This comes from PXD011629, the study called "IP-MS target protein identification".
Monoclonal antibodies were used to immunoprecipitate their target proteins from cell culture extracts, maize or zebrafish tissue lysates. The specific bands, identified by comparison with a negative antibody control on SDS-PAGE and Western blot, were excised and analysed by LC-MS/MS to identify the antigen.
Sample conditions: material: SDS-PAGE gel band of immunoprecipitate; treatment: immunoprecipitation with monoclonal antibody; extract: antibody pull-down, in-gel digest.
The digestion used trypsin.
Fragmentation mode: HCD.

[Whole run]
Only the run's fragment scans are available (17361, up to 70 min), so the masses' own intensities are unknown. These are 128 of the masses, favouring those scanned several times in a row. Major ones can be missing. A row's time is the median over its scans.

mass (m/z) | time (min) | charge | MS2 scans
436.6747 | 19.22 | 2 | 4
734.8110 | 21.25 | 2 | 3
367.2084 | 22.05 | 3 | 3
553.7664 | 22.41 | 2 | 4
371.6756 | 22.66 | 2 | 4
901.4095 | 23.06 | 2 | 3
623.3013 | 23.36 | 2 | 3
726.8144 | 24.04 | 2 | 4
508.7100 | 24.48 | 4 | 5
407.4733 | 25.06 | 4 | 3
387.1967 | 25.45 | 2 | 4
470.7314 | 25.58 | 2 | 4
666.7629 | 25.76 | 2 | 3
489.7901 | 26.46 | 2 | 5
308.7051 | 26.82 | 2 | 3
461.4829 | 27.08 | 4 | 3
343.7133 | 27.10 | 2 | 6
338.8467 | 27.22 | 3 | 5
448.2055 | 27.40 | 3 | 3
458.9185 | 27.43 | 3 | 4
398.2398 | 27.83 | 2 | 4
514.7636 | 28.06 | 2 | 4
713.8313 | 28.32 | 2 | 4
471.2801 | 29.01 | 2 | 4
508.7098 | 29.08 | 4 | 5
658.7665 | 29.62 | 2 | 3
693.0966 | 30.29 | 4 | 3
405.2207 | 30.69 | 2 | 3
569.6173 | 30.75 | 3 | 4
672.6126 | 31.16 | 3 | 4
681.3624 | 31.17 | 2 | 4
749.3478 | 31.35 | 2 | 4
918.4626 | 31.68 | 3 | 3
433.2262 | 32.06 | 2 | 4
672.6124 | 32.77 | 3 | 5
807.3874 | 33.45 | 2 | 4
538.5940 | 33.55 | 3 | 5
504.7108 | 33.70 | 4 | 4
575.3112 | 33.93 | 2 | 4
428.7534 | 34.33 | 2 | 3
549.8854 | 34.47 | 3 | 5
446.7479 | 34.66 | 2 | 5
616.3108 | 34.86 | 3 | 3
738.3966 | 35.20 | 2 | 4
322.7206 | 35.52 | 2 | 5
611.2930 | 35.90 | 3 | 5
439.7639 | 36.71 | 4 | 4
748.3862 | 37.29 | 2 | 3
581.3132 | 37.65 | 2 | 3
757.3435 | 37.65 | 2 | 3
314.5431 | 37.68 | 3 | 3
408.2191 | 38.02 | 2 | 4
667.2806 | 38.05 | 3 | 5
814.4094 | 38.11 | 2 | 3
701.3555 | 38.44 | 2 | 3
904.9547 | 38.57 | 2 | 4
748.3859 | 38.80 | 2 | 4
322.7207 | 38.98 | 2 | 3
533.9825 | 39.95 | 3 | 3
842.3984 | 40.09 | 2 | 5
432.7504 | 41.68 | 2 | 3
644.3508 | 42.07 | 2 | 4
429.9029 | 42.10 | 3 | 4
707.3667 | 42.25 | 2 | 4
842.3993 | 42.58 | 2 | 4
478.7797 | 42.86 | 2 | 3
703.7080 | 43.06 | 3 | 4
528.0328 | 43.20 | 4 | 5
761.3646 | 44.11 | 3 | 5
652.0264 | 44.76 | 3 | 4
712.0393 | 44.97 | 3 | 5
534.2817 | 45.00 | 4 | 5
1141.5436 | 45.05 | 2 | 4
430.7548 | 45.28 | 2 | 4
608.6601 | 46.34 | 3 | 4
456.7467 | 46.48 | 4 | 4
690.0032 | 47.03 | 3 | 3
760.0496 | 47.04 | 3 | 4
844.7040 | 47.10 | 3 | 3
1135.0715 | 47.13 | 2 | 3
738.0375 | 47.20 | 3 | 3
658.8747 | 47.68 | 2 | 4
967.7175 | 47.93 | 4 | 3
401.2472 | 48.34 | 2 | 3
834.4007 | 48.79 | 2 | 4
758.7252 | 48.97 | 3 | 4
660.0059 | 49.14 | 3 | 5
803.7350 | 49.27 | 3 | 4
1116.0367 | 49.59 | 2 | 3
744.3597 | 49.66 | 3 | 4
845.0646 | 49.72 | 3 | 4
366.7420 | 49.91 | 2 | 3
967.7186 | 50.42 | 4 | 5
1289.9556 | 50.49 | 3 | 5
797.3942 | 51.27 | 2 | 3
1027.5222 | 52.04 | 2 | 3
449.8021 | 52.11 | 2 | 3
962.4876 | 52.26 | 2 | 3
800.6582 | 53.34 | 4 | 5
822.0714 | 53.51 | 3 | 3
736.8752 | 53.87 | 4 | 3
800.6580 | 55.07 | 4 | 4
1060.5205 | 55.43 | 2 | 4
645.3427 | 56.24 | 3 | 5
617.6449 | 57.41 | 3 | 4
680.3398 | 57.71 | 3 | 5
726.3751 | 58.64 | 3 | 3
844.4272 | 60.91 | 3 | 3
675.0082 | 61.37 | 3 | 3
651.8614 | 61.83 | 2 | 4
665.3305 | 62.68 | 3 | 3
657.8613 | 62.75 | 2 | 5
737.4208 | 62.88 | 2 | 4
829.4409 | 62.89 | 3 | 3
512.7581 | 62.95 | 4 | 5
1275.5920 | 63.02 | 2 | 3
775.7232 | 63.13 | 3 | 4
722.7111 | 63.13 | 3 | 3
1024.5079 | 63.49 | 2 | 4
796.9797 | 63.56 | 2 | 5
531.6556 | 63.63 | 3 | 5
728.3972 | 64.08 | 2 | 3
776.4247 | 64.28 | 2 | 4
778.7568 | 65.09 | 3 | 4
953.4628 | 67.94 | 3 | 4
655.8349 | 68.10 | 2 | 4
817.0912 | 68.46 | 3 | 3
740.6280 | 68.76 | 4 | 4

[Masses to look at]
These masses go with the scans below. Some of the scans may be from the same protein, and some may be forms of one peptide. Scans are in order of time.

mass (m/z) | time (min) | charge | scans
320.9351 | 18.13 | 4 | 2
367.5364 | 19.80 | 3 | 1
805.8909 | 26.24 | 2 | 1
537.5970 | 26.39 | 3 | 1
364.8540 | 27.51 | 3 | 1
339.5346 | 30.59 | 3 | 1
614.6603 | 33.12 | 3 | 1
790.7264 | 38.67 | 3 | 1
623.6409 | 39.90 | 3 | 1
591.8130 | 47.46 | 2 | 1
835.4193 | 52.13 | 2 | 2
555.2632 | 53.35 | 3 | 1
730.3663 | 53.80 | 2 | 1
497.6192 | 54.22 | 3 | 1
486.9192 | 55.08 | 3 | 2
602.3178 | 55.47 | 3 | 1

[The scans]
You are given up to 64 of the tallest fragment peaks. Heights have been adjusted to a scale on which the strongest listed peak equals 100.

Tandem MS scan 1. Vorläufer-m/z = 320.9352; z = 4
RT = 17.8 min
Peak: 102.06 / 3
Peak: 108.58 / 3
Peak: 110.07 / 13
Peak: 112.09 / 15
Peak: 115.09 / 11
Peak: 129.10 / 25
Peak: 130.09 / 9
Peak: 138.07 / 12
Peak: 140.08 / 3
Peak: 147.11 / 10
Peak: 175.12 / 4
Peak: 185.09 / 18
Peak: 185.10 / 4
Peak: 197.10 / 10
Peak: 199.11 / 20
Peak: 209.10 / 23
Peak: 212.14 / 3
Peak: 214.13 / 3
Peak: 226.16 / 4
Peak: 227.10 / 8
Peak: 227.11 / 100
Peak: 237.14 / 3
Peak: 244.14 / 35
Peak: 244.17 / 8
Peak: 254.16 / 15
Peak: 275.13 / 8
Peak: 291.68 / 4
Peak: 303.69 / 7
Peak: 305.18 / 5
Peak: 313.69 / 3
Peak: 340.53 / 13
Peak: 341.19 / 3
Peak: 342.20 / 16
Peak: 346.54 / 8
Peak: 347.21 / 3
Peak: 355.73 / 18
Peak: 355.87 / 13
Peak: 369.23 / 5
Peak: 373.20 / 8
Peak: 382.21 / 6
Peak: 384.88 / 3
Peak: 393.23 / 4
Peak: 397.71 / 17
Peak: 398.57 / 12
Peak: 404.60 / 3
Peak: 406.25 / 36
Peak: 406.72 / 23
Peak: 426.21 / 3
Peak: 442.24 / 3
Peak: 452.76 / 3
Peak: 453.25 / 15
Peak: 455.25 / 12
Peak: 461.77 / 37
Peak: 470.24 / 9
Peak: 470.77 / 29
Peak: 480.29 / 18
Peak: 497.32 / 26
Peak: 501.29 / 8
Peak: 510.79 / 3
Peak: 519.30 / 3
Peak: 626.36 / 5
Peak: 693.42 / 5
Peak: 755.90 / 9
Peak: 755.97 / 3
Peptide call: SRPETGRPRPK
Assignment confidence: 99%
From: Small ribosomal subunit protein eS10 (RPS10, P46783, Homo sapiens) (or a close relative)
Peak annotations:
102.06: imm E
112.09: imm R-NH3
129.10: y(1)-H2O
130.09: y(1)-NH3
147.11: y(1)
199.11: int PE-CO
214.13: int GR
226.16: y(2)-H2O
227.10: int PE
227.11: b(2)-NH3
244.14: b(2)
244.17: y(2)
254.16: int RP
341.19: b(3)
346.54: y(9)+++
347.21: y(6)-NH3++
355.73: y(6)++
398.57: y(10)+++
406.25: y(7)++
442.24: a(4)
461.77: y(8)-H2O++
470.24: b(4)
470.77: y(8)++
480.29: y(4)-NH3
497.32: y(4)
510.79: y(9)-NH3++
519.30: y(9)++
693.42: y(6)-NH3

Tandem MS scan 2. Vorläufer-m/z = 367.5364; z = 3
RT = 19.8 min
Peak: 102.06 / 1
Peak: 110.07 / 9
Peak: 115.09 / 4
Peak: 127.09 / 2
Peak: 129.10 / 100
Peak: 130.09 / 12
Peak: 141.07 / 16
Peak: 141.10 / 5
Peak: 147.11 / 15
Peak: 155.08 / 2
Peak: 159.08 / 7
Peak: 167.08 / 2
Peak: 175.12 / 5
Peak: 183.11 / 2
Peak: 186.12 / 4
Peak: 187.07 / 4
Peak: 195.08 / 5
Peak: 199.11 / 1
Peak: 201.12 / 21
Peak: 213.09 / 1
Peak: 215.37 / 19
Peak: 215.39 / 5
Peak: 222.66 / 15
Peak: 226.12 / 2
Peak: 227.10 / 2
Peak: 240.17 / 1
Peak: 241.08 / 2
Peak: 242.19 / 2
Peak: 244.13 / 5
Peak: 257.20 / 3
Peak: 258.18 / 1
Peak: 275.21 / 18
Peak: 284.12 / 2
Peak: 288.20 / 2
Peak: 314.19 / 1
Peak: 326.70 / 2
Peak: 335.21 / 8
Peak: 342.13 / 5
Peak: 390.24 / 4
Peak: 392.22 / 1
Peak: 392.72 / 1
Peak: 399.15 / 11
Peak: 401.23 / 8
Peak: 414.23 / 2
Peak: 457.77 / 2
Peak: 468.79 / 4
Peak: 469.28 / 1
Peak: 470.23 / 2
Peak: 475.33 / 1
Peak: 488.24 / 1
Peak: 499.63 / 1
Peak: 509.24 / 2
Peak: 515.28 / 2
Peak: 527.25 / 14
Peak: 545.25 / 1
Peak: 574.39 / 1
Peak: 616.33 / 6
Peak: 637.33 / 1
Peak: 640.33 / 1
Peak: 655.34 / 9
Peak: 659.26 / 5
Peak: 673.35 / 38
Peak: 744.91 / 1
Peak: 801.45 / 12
Peptide call: ADIKGPEDKK
Assignment confidence: 99%
From: ATP synthase F(1) complex subunit gamma, mitochondrial (ATP5F1C, P36542, Homo sapiens)
Peak annotations:
102.06: imm E
129.10: y(1)-H2O
130.09: y(1)-NH3
147.11: y(1)
159.08: a(2)
187.07: b(2)
257.20: y(2)-H2O
258.18: y(2)-NH3
275.21: y(2)
284.12: int GPE
342.13: int PED
390.24: y(3)
392.22: y(7)-H2O++
392.72: y(7)-NH3++
399.15: int GPED
401.23: y(7)++
414.23: int DIKG
457.77: y(8)++
470.23: int PEDK
515.28: y(9)++
616.33: y(5)
655.34: y(6)-H2O
673.35: y(6)
801.45: y(7)

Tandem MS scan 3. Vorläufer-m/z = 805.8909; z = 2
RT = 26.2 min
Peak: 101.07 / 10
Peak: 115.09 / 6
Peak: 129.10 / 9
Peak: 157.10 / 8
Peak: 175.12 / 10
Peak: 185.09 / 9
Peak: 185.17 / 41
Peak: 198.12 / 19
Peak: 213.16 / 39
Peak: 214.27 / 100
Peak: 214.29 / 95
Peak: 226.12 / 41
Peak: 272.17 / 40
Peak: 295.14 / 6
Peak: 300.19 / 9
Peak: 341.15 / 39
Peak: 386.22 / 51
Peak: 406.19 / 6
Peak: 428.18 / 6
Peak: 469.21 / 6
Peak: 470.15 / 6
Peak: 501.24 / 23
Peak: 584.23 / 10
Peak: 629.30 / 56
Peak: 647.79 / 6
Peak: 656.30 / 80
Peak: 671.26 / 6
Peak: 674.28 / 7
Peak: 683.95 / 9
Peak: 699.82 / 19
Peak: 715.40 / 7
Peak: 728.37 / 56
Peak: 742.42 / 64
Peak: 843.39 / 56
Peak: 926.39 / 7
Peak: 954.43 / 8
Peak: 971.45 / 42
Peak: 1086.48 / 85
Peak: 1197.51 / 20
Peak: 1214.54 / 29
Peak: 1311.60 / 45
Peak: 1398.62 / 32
Peptide call: VLSPQDQDVQDNPR
Assignment confidence: 99%
From: 12S rRNA N(4)-cytidine methyltransferase METTL15 (METTL15, A6NJ78, Homo sapiens)
Peak annotations:
101.07: imm Q
157.10: int SP-CO
175.12: y(1)
185.09: int SP
185.17: a(2)
198.12: int PQ-CO
213.16: b(2)
226.12: int PQ
272.17: y(2)
300.19: b(3)
341.15: int PQD
386.22: y(3)
428.18: int SPQD
469.21: int PQDQ
501.24: y(4)
584.23: int PQDQD
629.30: y(5)
647.79: y(11)-NH3++
656.30: y(11)++
699.82: y(12)++
728.37: y(6)
843.39: y(7)
954.43: y(8)-NH3
971.45: y(8)
1086.48: y(9)
1197.51: y(10)-NH3
1214.54: y(10)
1311.60: y(11)
1398.62: y(12)

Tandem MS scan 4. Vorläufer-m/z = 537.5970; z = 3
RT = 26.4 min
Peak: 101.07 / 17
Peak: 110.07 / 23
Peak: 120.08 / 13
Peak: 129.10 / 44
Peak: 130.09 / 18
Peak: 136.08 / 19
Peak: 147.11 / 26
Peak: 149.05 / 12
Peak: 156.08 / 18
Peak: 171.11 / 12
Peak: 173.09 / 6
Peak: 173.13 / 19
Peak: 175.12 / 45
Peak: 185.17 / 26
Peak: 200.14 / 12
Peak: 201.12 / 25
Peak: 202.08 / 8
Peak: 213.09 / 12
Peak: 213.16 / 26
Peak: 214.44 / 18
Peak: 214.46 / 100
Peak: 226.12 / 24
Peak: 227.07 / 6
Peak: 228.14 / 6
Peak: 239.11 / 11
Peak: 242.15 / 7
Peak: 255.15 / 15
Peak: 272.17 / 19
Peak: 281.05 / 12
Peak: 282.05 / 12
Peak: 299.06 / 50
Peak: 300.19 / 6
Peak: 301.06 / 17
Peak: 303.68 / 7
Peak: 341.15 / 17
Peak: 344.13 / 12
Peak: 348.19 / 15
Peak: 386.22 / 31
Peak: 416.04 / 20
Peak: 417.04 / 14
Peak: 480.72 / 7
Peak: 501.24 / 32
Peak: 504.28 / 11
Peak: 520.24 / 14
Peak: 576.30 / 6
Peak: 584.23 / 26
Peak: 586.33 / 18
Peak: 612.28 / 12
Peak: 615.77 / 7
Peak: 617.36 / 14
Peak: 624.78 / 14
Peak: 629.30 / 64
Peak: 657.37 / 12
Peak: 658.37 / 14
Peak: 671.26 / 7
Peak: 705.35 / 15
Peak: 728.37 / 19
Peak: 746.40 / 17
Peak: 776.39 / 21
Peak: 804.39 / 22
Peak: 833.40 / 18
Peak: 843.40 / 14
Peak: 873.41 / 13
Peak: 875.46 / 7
The same neutral mass as scan 3, at another charge and at about the same time. Recurring here: scan 3's b(3), y(1), y(2), y(3), y(4), y(5), y(6) and y(7).
Peptide call: VLSPQDQDVQDNPR
Assignment confidence: 99%
From: 12S rRNA N(4)-cytidine methyltransferase METTL15 (METTL15, A6NJ78, Homo sapiens)
Peak annotations:
101.07: imm Q
175.12: y(1)
185.17: a(2)
213.16: b(2)
255.15: y(2)-NH3
272.17: y(2)
300.19: b(3)
341.15: int PQD
386.22: y(3)
501.24: y(4)
584.23: int PQDQD
612.28: y(5)-NH3
629.30: y(5)
728.37: y(6)
843.40: y(7)

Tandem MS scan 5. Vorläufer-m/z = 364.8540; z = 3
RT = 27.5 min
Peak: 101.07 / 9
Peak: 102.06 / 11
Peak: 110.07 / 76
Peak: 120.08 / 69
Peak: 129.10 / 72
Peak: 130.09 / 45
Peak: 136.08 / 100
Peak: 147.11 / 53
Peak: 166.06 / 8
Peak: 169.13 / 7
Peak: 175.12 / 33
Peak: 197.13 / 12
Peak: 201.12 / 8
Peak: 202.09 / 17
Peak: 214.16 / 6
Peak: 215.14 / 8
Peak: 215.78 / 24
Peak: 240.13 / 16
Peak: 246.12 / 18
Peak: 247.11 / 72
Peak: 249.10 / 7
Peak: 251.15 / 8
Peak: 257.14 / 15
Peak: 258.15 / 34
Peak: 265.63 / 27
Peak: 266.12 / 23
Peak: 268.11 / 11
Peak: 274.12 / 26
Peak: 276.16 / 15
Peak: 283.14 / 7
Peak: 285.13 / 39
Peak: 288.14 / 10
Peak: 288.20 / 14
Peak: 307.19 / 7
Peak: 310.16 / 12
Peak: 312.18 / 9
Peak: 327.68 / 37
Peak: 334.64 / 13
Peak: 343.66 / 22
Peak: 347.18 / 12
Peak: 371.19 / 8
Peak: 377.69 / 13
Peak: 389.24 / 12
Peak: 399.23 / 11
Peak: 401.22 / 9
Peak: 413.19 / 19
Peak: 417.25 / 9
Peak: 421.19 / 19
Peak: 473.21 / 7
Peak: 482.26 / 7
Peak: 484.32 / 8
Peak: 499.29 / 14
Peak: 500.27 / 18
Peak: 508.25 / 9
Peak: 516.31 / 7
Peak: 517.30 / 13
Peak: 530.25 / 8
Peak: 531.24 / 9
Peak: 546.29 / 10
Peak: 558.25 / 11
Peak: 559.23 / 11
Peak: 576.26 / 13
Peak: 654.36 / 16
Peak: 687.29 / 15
Peptide call: QYFHQLEK
Assignment confidence: 99%
From: Leucine-rich PPR motif-containing protein, mitochondrial (LRPPRC, P42704, Homo sapiens)
Peak annotations:
101.07: a(1)
102.06: imm E
110.07: imm H
120.08: imm F
129.10: y(1)-H2O
130.09: y(1)-NH3
136.08: imm Y
147.11: y(1)
257.14: int FH-CO
258.15: y(2)-H2O
266.12: int HQ
274.12: b(2)-H2O
276.16: y(2)
285.13: int FH
327.68: y(5)++
343.66: b(5)-H2O++
371.19: int QLE
389.24: y(3)
401.22: y(6)++
413.19: int FHQ
421.19: b(3)-H2O
499.29: y(4)-H2O
500.27: y(4)-NH3
508.25: int HQLE
517.30: y(4)
558.25: b(4)-H2O
559.23: b(4)-NH3
576.26: b(4)
654.36: y(5)
687.29: b(5)-NH3

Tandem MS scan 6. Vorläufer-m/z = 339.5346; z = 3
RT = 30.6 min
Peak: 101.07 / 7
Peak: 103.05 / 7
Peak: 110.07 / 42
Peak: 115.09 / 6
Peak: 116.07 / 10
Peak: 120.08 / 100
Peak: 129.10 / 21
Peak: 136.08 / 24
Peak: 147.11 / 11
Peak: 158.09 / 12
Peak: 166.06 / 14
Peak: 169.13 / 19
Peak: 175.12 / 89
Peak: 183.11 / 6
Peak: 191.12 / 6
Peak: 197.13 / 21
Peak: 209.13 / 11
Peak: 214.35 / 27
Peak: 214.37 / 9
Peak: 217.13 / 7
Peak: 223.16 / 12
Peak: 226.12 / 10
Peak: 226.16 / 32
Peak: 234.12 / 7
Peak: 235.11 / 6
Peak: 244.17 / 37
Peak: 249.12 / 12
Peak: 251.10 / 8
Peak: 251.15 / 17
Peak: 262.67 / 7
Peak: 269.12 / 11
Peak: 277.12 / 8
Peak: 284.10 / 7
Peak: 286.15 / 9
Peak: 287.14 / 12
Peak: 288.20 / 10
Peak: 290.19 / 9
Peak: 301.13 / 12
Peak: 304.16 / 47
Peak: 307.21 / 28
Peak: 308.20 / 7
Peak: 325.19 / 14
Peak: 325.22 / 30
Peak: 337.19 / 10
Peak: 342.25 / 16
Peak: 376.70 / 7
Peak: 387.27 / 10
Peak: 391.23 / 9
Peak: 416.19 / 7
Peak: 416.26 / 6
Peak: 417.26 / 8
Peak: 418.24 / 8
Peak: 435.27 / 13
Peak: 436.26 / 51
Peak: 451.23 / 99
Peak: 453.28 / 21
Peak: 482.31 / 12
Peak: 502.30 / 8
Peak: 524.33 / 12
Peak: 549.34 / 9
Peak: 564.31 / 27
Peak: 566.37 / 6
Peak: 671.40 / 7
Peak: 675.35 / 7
Peptide call: KPVQIFER
Assignment confidence: 99%
From: Deoxyguanosine kinase, mitochondrial (DGUOK, Q16854, Homo sapiens)
Peak annotations:
101.07: imm Q
120.08: imm F
158.09: y(1)-NH3
169.13: int PV-CO
175.12: y(1)
197.13: int PV
209.13: b(2)-NH3
226.12: y(3)++
226.16: b(2)
249.12: int FE-CO
277.12: int FE
286.15: y(2)-H2O
287.14: y(2)-NH3
304.16: y(2)
307.21: b(3)-H2O
308.20: b(3)-NH3
325.19: int PVQ
325.22: b(3)
435.27: b(4)-H2O
436.26: b(4)-NH3
451.23: y(3)
453.28: b(4)
549.34: b(5)-NH3
564.31: y(4)
566.37: b(5)
675.35: y(5)-NH3

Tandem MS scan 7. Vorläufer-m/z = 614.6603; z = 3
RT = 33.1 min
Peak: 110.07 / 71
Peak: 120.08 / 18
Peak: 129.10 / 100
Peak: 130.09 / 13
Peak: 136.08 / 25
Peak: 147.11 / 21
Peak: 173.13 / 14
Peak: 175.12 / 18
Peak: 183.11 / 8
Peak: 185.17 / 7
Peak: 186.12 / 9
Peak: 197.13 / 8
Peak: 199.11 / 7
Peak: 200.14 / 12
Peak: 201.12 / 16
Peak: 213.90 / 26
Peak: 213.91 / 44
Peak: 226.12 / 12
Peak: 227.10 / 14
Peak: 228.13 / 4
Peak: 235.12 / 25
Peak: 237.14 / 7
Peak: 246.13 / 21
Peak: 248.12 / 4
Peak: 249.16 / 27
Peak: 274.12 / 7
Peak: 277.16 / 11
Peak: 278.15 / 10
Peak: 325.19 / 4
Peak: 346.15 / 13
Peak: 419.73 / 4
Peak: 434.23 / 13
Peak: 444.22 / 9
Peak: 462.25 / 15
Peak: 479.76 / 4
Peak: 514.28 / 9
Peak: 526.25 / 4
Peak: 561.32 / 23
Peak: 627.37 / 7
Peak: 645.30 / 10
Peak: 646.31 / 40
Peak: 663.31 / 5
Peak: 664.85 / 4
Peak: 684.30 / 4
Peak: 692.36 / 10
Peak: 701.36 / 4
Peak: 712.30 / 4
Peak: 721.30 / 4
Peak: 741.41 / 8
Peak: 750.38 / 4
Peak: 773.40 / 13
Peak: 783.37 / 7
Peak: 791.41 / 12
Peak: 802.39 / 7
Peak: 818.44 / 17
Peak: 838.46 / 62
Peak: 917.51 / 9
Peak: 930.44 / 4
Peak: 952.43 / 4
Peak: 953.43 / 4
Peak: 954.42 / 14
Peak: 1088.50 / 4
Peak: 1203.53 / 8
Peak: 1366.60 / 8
Peptide call: HPELADKNVPNLHVMK
Assignment confidence: 99%
From: Small ribosomal subunit protein eS10 (RPS10, P46783, Homo sapiens) (or a close relative)
Peak annotations:
110.07: imm H
129.10: y(1)-H2O
130.09: y(1)-NH3
147.11: y(1)
235.12: b(2)
278.15: y(2)
325.19: int PNL
346.15: b(3)-H2O
419.73: y(7)++
444.22: b(8)-H2O++
462.25: int PNLH
514.28: y(4)
526.25: int PELAD
561.32: int PNLHV
627.37: y(5)
645.30: b(6)-H2O
663.31: b(6)
664.85: b(12)++
692.36: int PNLHVM
741.41: y(6)
773.40: b(7)-H2O
791.41: b(7)
838.46: y(7)
Another precursor seems to contribute: AKYIYDSAFHPDTGEK [z=3] - b(2) 200.14, y(4) 434.23, y(6) 646.31, y(7) 783.37, y(8) 930.44, y(10) 1088.50, y(11) 1203.53

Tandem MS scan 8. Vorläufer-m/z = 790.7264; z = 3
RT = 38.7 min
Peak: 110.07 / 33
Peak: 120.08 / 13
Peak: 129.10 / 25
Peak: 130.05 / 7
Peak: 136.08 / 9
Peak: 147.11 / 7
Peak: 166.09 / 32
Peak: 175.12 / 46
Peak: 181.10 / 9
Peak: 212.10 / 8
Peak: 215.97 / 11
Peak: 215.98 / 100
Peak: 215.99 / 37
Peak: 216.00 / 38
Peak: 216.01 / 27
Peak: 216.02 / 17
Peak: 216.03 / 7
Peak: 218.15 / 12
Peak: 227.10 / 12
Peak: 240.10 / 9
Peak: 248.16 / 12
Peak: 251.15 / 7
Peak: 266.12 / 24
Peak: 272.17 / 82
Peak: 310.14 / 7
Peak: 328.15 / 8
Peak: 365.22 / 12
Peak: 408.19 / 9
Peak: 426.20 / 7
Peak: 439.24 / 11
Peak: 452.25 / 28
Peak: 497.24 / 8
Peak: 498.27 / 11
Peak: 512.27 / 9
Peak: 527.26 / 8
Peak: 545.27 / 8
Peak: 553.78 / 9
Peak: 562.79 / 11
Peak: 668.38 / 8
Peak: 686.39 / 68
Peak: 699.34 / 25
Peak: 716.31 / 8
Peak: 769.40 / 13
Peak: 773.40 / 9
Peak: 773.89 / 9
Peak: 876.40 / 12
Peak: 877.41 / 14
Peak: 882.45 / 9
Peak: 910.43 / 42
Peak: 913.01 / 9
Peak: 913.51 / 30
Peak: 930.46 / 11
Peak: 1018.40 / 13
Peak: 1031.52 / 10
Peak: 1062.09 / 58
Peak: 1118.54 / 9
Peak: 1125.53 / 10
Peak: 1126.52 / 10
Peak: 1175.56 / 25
Peptide call: LGQERDPGGITAGSTDEPPMLTK
Assignment confidence: 99%
From: B-cell CLL/lymphoma 7 protein family member C (BCL7C, Q8WUZ0, Homo sapiens)
Peak annotations:
129.10: y(1)-H2O
147.11: y(1)
212.10: int PGG
248.16: y(2)
439.24: int PPML
512.27: b(10)++
553.78: b(11)-H2O++
562.79: b(11)++
668.38: y(6)-H2O
686.39: y(6)
699.34: b(6)
882.45: a(9)
910.43: b(9)
930.46: y(8)
1031.52: y(9)
1118.54: y(10)
1175.56: y(11)

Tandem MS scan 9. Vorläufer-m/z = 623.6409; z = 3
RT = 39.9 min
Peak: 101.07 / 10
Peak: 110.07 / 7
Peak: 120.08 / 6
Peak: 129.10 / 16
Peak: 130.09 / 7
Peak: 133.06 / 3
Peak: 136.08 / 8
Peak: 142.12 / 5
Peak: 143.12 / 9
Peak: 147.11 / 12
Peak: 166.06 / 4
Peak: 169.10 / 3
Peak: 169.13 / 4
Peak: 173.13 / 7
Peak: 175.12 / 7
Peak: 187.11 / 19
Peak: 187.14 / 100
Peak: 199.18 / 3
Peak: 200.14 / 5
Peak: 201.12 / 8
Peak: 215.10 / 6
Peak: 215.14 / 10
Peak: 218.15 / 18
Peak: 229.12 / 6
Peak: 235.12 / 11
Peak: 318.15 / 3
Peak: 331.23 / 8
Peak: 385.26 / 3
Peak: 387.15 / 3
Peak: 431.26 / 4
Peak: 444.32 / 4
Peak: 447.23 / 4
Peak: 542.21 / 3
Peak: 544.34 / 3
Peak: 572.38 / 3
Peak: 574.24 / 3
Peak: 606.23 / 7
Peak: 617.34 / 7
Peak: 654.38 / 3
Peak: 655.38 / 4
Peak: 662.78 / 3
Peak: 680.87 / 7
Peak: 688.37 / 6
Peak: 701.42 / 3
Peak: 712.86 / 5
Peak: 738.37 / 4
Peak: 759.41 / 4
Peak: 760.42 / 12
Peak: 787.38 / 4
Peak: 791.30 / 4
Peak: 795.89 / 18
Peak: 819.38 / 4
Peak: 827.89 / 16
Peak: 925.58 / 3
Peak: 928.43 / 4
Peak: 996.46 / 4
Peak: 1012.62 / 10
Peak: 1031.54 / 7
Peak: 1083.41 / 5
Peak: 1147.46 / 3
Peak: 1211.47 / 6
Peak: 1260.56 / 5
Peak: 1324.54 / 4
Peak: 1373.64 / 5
Peptide call: TLN[Deamidated]DM[Oxidation]RQEYEQLIAK
Assignment confidence: 90%
From: Keratin, type I cytoskeletal 9 (KRT9, P35527, Homo sapiens) (or a close relative), a common contaminant
Peak annotations:
101.07: imm Q
129.10: y(1)-H2O
130.09: y(1)-NH3
136.08: imm Y
147.11: y(1)
187.14: a(2)
200.14: y(2)-H2O
201.12: y(2)-NH3
215.14: b(2)
218.15: y(2)
229.12: int LN[Deamidated]
331.23: y(3)
444.32: y(4)
572.38: y(5)
680.87: y(11)-CH4SO++
701.42: y(6)
712.86: y(11)++
795.89: y(13)-CH4SO++
819.38: y(13)-NH3++
827.89: y(13)++

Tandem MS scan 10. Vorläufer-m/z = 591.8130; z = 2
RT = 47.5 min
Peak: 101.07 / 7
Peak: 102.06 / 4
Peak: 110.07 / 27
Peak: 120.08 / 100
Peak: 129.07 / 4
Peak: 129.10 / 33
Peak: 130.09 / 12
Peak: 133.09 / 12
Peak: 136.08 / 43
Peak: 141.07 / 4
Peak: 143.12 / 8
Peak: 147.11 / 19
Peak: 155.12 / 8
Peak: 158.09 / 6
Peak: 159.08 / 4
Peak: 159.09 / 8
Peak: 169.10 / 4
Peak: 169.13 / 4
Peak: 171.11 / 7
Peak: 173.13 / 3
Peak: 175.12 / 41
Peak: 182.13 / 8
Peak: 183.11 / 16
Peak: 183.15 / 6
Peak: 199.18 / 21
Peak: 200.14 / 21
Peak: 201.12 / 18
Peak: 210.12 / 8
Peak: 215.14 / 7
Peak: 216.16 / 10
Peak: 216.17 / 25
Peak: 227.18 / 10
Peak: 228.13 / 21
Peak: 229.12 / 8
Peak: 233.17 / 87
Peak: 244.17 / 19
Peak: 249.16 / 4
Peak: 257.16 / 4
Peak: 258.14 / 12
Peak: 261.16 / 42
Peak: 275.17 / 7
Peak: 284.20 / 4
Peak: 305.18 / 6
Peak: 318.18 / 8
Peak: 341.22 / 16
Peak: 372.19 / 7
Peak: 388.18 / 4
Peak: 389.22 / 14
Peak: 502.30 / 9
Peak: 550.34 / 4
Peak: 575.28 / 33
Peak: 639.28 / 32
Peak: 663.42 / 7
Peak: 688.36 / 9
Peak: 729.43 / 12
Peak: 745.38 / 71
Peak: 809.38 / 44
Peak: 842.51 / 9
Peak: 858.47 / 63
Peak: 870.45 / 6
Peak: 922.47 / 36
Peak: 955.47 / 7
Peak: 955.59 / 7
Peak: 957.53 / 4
Peptide call: FLLGISM[Oxidation]TER
Assignment confidence: 90%
From: 12S rRNA N(4)-cytidine methyltransferase METTL15 (METTL15, A6NJ78, Homo sapiens)
Peak annotations:
102.06: imm E
120.08: imm F
158.09: y(1)-NH3
175.12: y(1)
233.17: a(2)
258.14: int GIS
261.16: b(2)
284.20: int LLG
388.18: y(3)-NH3
575.28: y(5)-CH4SO
639.28: y(5)
688.36: y(6)-CH4SO
745.38: y(7)-CH4SO
809.38: y(7)
858.47: y(8)-CH4SO
922.47: y(8)
Another precursor seems to contribute: QVIINLINQK [z=2] - y(1) 147.11, b(2) 228.13, y(2) 275.17, b(3) 341.22, y(3) 389.22, y(4) 502.30, y(6) 729.43, y(7) 842.51, y(8) 955.59

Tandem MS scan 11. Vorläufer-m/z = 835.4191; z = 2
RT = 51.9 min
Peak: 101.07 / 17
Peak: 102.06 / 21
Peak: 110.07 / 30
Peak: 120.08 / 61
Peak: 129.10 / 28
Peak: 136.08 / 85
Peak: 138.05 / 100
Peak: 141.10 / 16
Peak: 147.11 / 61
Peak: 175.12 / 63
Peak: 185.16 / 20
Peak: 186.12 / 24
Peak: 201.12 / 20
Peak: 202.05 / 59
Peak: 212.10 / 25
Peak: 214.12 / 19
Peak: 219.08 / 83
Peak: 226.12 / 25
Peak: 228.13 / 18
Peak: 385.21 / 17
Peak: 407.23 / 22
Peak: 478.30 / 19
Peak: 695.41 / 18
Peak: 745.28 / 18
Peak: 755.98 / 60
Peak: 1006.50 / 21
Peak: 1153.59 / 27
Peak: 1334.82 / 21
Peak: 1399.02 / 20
Peptide call: AM[Oxidation]LGQFSQAEALLM[Oxidation]K
Assignment confidence: 90%
From: 12S rRNA N(4)-cytidine methyltransferase METTL15 (METTL15, A6NJ78, Homo sapiens) (or a close relative)
Peak annotations:
101.07: imm Q
102.06: imm E
120.08: imm F
129.10: y(1)-H2O
147.11: y(1)
219.08: b(2)
407.23: y(3)
1153.59: y(10)

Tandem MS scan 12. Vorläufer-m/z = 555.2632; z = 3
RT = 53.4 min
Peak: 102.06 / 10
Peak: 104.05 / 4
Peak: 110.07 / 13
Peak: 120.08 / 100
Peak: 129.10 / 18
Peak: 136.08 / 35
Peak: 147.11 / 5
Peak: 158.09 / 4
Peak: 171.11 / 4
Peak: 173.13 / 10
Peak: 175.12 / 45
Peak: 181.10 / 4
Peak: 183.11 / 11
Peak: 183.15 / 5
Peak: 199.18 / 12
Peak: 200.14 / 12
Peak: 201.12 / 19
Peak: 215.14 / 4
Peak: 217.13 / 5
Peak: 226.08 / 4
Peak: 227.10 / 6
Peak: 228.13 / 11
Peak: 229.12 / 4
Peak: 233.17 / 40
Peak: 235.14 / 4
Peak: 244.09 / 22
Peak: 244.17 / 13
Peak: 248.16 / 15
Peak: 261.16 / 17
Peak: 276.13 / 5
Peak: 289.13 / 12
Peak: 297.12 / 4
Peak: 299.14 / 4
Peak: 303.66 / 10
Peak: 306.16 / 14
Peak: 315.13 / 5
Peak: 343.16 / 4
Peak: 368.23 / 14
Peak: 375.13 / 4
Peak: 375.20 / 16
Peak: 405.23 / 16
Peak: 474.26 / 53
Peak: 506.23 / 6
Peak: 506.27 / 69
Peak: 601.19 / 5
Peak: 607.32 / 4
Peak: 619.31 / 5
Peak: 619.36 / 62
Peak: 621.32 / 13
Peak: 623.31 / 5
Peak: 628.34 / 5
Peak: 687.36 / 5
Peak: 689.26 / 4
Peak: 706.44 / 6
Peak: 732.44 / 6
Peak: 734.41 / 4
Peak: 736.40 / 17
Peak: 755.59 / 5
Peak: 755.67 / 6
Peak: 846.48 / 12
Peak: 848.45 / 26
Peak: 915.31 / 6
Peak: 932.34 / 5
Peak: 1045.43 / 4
Peptide call: AGDMENAENILTVMR
Assignment confidence: 99%
From: Leucine-rich PPR motif-containing protein, mitochondrial (LRPPRC, P42704, Homo sapiens)
Peak annotations:
102.06: imm E
104.05: imm M
158.09: y(1)-NH3
175.12: y(1)
226.08: b(3)-H2O
244.09: b(3)
289.13: y(2)-NH3
297.12: int ENA-H2O
306.16: y(2)
315.13: int ENA
375.13: b(4)
405.23: y(3)
506.27: y(4)
601.19: b(6)-NH3
619.36: y(5)
689.26: b(7)
732.44: y(6)
846.48: y(7)
915.31: b(9)-NH3
932.34: b(9)
1045.43: b(10)

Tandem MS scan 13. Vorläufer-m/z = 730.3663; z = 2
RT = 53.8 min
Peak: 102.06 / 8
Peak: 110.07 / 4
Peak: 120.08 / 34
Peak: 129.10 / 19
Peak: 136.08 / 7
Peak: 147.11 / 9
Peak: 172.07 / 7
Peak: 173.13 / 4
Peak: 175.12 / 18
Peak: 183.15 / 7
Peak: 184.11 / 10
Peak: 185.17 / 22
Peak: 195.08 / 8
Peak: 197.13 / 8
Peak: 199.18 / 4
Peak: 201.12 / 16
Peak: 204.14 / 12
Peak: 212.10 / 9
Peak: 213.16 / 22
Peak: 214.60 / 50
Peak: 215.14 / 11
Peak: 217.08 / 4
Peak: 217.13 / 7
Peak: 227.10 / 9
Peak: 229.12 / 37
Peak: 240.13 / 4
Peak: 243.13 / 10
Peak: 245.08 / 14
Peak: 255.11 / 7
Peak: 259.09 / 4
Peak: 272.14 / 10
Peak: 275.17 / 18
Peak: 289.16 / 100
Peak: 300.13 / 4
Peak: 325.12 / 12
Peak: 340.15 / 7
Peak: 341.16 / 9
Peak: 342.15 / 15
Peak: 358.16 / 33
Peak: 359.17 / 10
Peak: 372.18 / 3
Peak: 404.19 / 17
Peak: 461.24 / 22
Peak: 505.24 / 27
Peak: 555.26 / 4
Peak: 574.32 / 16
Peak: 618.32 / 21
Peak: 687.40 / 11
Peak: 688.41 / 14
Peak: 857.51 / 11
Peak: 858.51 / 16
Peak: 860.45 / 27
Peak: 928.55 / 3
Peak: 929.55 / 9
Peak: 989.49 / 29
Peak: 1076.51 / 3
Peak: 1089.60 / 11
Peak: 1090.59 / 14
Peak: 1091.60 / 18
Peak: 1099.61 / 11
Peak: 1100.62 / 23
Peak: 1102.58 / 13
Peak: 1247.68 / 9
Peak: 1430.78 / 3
Peptide call: LDELEELLTN[Deamidated]NR
Assignment confidence: 99%
From: NADH dehydrogenase [ubiquinone] iron-sulfur protein 2, mitochondrial (NDUFS2, O75306, Homo sapiens)
Peak annotations:
102.06: imm E
175.12: y(1)
201.12: a(2)
229.12: b(2)
272.14: y(2)-NH3
289.16: y(2)
340.15: b(3)-H2O
358.16: b(3)
372.18: int ELE
404.19: y(3)
505.24: y(4)
618.32: y(5)
860.45: y(7)
989.49: y(8)
1102.58: y(9)

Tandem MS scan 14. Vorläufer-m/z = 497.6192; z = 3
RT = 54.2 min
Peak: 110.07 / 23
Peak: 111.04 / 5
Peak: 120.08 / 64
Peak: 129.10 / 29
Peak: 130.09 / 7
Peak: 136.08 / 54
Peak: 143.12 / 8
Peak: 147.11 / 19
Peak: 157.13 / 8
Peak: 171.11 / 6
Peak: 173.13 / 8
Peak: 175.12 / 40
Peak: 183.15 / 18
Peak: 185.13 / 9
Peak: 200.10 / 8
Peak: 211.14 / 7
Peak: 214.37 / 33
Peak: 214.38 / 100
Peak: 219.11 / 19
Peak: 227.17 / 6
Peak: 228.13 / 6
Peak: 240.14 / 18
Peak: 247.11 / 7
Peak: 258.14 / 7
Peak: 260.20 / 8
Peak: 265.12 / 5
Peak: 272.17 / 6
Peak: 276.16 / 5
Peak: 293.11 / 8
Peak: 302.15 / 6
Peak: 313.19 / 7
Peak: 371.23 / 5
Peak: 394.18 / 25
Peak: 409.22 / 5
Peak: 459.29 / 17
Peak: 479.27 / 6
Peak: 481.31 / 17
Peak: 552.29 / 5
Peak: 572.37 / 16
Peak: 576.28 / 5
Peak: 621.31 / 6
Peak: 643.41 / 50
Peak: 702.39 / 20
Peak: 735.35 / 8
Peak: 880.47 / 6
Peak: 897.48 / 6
Peptide call: M[Oxidation]VFINNIALAQIK
Assignment confidence: 99%
From: Leucine-rich PPR motif-containing protein, mitochondrial (LRPPRC, P42704, Homo sapiens)
Peak annotations:
120.08: imm F
129.10: y(1)-H2O
130.09: y(1)-NH3
147.11: y(1)
219.11: a(2)
247.11: b(2)
260.20: y(2)
313.19: int LAQ
371.23: y(3)-NH3
394.18: b(3)
459.29: y(4)
572.37: y(5)
621.31: b(5)
643.41: y(6)
735.35: b(6)

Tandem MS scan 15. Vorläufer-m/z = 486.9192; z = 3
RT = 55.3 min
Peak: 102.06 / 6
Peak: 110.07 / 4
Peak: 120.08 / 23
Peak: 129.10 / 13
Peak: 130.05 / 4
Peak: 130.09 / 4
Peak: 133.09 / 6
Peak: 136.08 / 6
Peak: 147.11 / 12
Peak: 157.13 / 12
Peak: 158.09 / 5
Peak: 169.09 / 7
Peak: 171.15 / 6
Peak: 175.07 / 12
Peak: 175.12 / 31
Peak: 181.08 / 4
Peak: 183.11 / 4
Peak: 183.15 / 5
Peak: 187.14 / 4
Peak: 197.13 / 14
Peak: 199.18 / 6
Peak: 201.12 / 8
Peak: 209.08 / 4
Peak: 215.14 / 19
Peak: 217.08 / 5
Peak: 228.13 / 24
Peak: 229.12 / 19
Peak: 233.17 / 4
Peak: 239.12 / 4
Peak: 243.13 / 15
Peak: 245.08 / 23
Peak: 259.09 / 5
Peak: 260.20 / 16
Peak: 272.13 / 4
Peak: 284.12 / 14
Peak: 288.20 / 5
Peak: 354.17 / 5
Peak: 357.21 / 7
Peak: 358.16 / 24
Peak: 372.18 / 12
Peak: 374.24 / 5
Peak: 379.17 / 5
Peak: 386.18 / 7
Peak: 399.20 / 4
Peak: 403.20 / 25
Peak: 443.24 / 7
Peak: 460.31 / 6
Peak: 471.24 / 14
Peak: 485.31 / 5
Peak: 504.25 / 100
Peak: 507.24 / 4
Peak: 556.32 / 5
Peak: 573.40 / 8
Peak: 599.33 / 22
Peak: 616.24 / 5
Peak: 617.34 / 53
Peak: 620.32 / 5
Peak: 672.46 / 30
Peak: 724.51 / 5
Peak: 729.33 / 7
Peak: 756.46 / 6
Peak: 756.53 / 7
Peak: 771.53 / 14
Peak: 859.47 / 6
Against scan 13, this peptide measures about 0.98 Da lighter. Recurring here: scan 13's b(2), b(3) and y(1). Moved by the same mass: scan 13's y(3) to 403.20, y(4) to 504.25, y(5) to 617.34, y(7) to 859.47.
Peptide call: LDELEELLTNNR
Assignment confidence: 99%
From: NADH dehydrogenase [ubiquinone] iron-sulfur protein 2, mitochondrial (NDUFS2, O75306, Homo sapiens)
Peak annotations:
102.06: imm E
158.09: y(1)-NH3
175.12: y(1)
187.14: int LT-CO
197.13: int LT-H2O
201.12: a(2)
215.14: int LT
217.08: int DE-CO
229.12: b(2)
243.13: int EL
245.08: int DE
259.09: int EE
272.13: y(2)-NH3
354.17: int ELE-H2O
358.16: b(3)
372.18: int ELE
386.18: y(3)-NH3
403.20: y(3)
471.24: b(4)
504.25: y(4)
599.33: y(5)-H2O
617.34: y(5)
729.33: b(6)
859.47: y(7)

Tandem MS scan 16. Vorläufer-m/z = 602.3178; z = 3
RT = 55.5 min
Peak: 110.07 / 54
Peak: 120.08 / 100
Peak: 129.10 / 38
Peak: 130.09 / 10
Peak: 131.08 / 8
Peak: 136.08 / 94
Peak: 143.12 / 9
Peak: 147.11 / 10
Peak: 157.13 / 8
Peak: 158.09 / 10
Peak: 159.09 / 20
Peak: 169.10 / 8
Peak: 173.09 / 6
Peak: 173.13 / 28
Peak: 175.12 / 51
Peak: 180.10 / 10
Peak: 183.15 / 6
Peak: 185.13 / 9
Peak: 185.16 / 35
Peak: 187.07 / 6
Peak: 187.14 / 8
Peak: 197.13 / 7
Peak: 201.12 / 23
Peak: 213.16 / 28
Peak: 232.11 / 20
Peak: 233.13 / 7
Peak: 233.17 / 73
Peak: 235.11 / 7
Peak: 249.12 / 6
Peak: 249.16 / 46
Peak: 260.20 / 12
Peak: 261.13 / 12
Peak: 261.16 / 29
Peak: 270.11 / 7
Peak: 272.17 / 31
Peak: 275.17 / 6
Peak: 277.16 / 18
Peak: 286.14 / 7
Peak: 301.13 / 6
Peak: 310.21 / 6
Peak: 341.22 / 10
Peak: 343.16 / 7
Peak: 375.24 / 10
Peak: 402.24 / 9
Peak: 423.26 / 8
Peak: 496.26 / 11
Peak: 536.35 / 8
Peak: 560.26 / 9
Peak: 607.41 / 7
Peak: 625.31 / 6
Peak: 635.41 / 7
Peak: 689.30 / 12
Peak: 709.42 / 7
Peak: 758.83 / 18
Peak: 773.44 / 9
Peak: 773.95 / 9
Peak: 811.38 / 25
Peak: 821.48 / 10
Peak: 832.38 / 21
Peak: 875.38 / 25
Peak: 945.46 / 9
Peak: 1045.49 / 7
Peptide call: LYSLEGYGTDAVIYIK
Assignment confidence: 90%
From: [Pyruvate dehydrogenase (acetyl-transferring)] kinase isozyme 1, mitochondrial (PDK1, Q15118, Homo sapiens)
Peak annotations:
129.10: y(1)-H2O
130.09: y(1)-NH3
136.08: imm Y
147.11: y(1)
249.16: a(2)
260.20: y(2)
277.16: b(2)
286.14: int DAV
402.24: y(7)-H2O++
423.26: y(3)
536.35: y(4)
635.41: y(5)
821.48: y(7)

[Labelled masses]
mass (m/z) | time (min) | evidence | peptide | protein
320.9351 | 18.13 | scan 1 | SRPETGRPRPK | RPS10 (or a close relative)
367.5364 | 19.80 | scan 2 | ADIKGPEDKK | ATP5F1C
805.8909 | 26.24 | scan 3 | VLSPQDQDVQDNPR | METTL15
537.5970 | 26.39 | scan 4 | VLSPQDQDVQDNPR | METTL15
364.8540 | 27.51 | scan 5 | QYFHQLEK | LRPPRC
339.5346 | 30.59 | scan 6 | KPVQIFER | DGUOK
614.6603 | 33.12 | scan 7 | HPELADKNVPNLHVMK | RPS10 (or a close relative)
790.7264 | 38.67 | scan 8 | LGQERDPGGITAGSTDEPPMLTK | BCL7C
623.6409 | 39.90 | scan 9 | TLN[Deamidated]DM[Oxidation]RQEYEQLIAK | KRT9 of Homo sapiens (or a close relative), a contaminant
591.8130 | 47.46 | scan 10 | FLLGISM[Oxidation]TER | METTL15
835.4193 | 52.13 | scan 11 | AM[Oxidation]LGQFSQAEALLM[Oxidation]K | METTL15 (or a close relative)
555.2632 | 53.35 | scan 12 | AGDMENAENILTVMR | LRPPRC
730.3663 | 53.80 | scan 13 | LDELEELLTN[Deamidated]NR | NDUFS2
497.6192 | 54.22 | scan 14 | M[Oxidation]VFINNIALAQIK | LRPPRC
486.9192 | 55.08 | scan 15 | LDELEELLTNNR | NDUFS2
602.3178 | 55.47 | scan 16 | LYSLEGYGTDAVIYIK | PDK1

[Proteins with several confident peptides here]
- Scans 1 and 7: 2 peptides of Small ribosomal subunit protein eS10 (RPS10, P46783, Homo sapiens). These scans cover residues 32-47 and 97-107 of its 165 residues. Each could also come from a close relative.
- Scans 3, 4, 10 and 11: 3 peptides of 12S rRNA N(4)-cytidine methyltransferase METTL15 (METTL15, A6NJ78, Homo sapiens). These scans cover residues 141-155, 332-341 and 382-395 of its 407 residues. 1 of the peptides could also come from a close relative.
- Scans 5, 12 and 14: 3 peptides of Leucine-rich PPR motif-containing protein, mitochondrial (LRPPRC, P42704, Homo sapiens). These scans cover residues 245-259, 606-613 and 1177-1189 of its 1394 residues.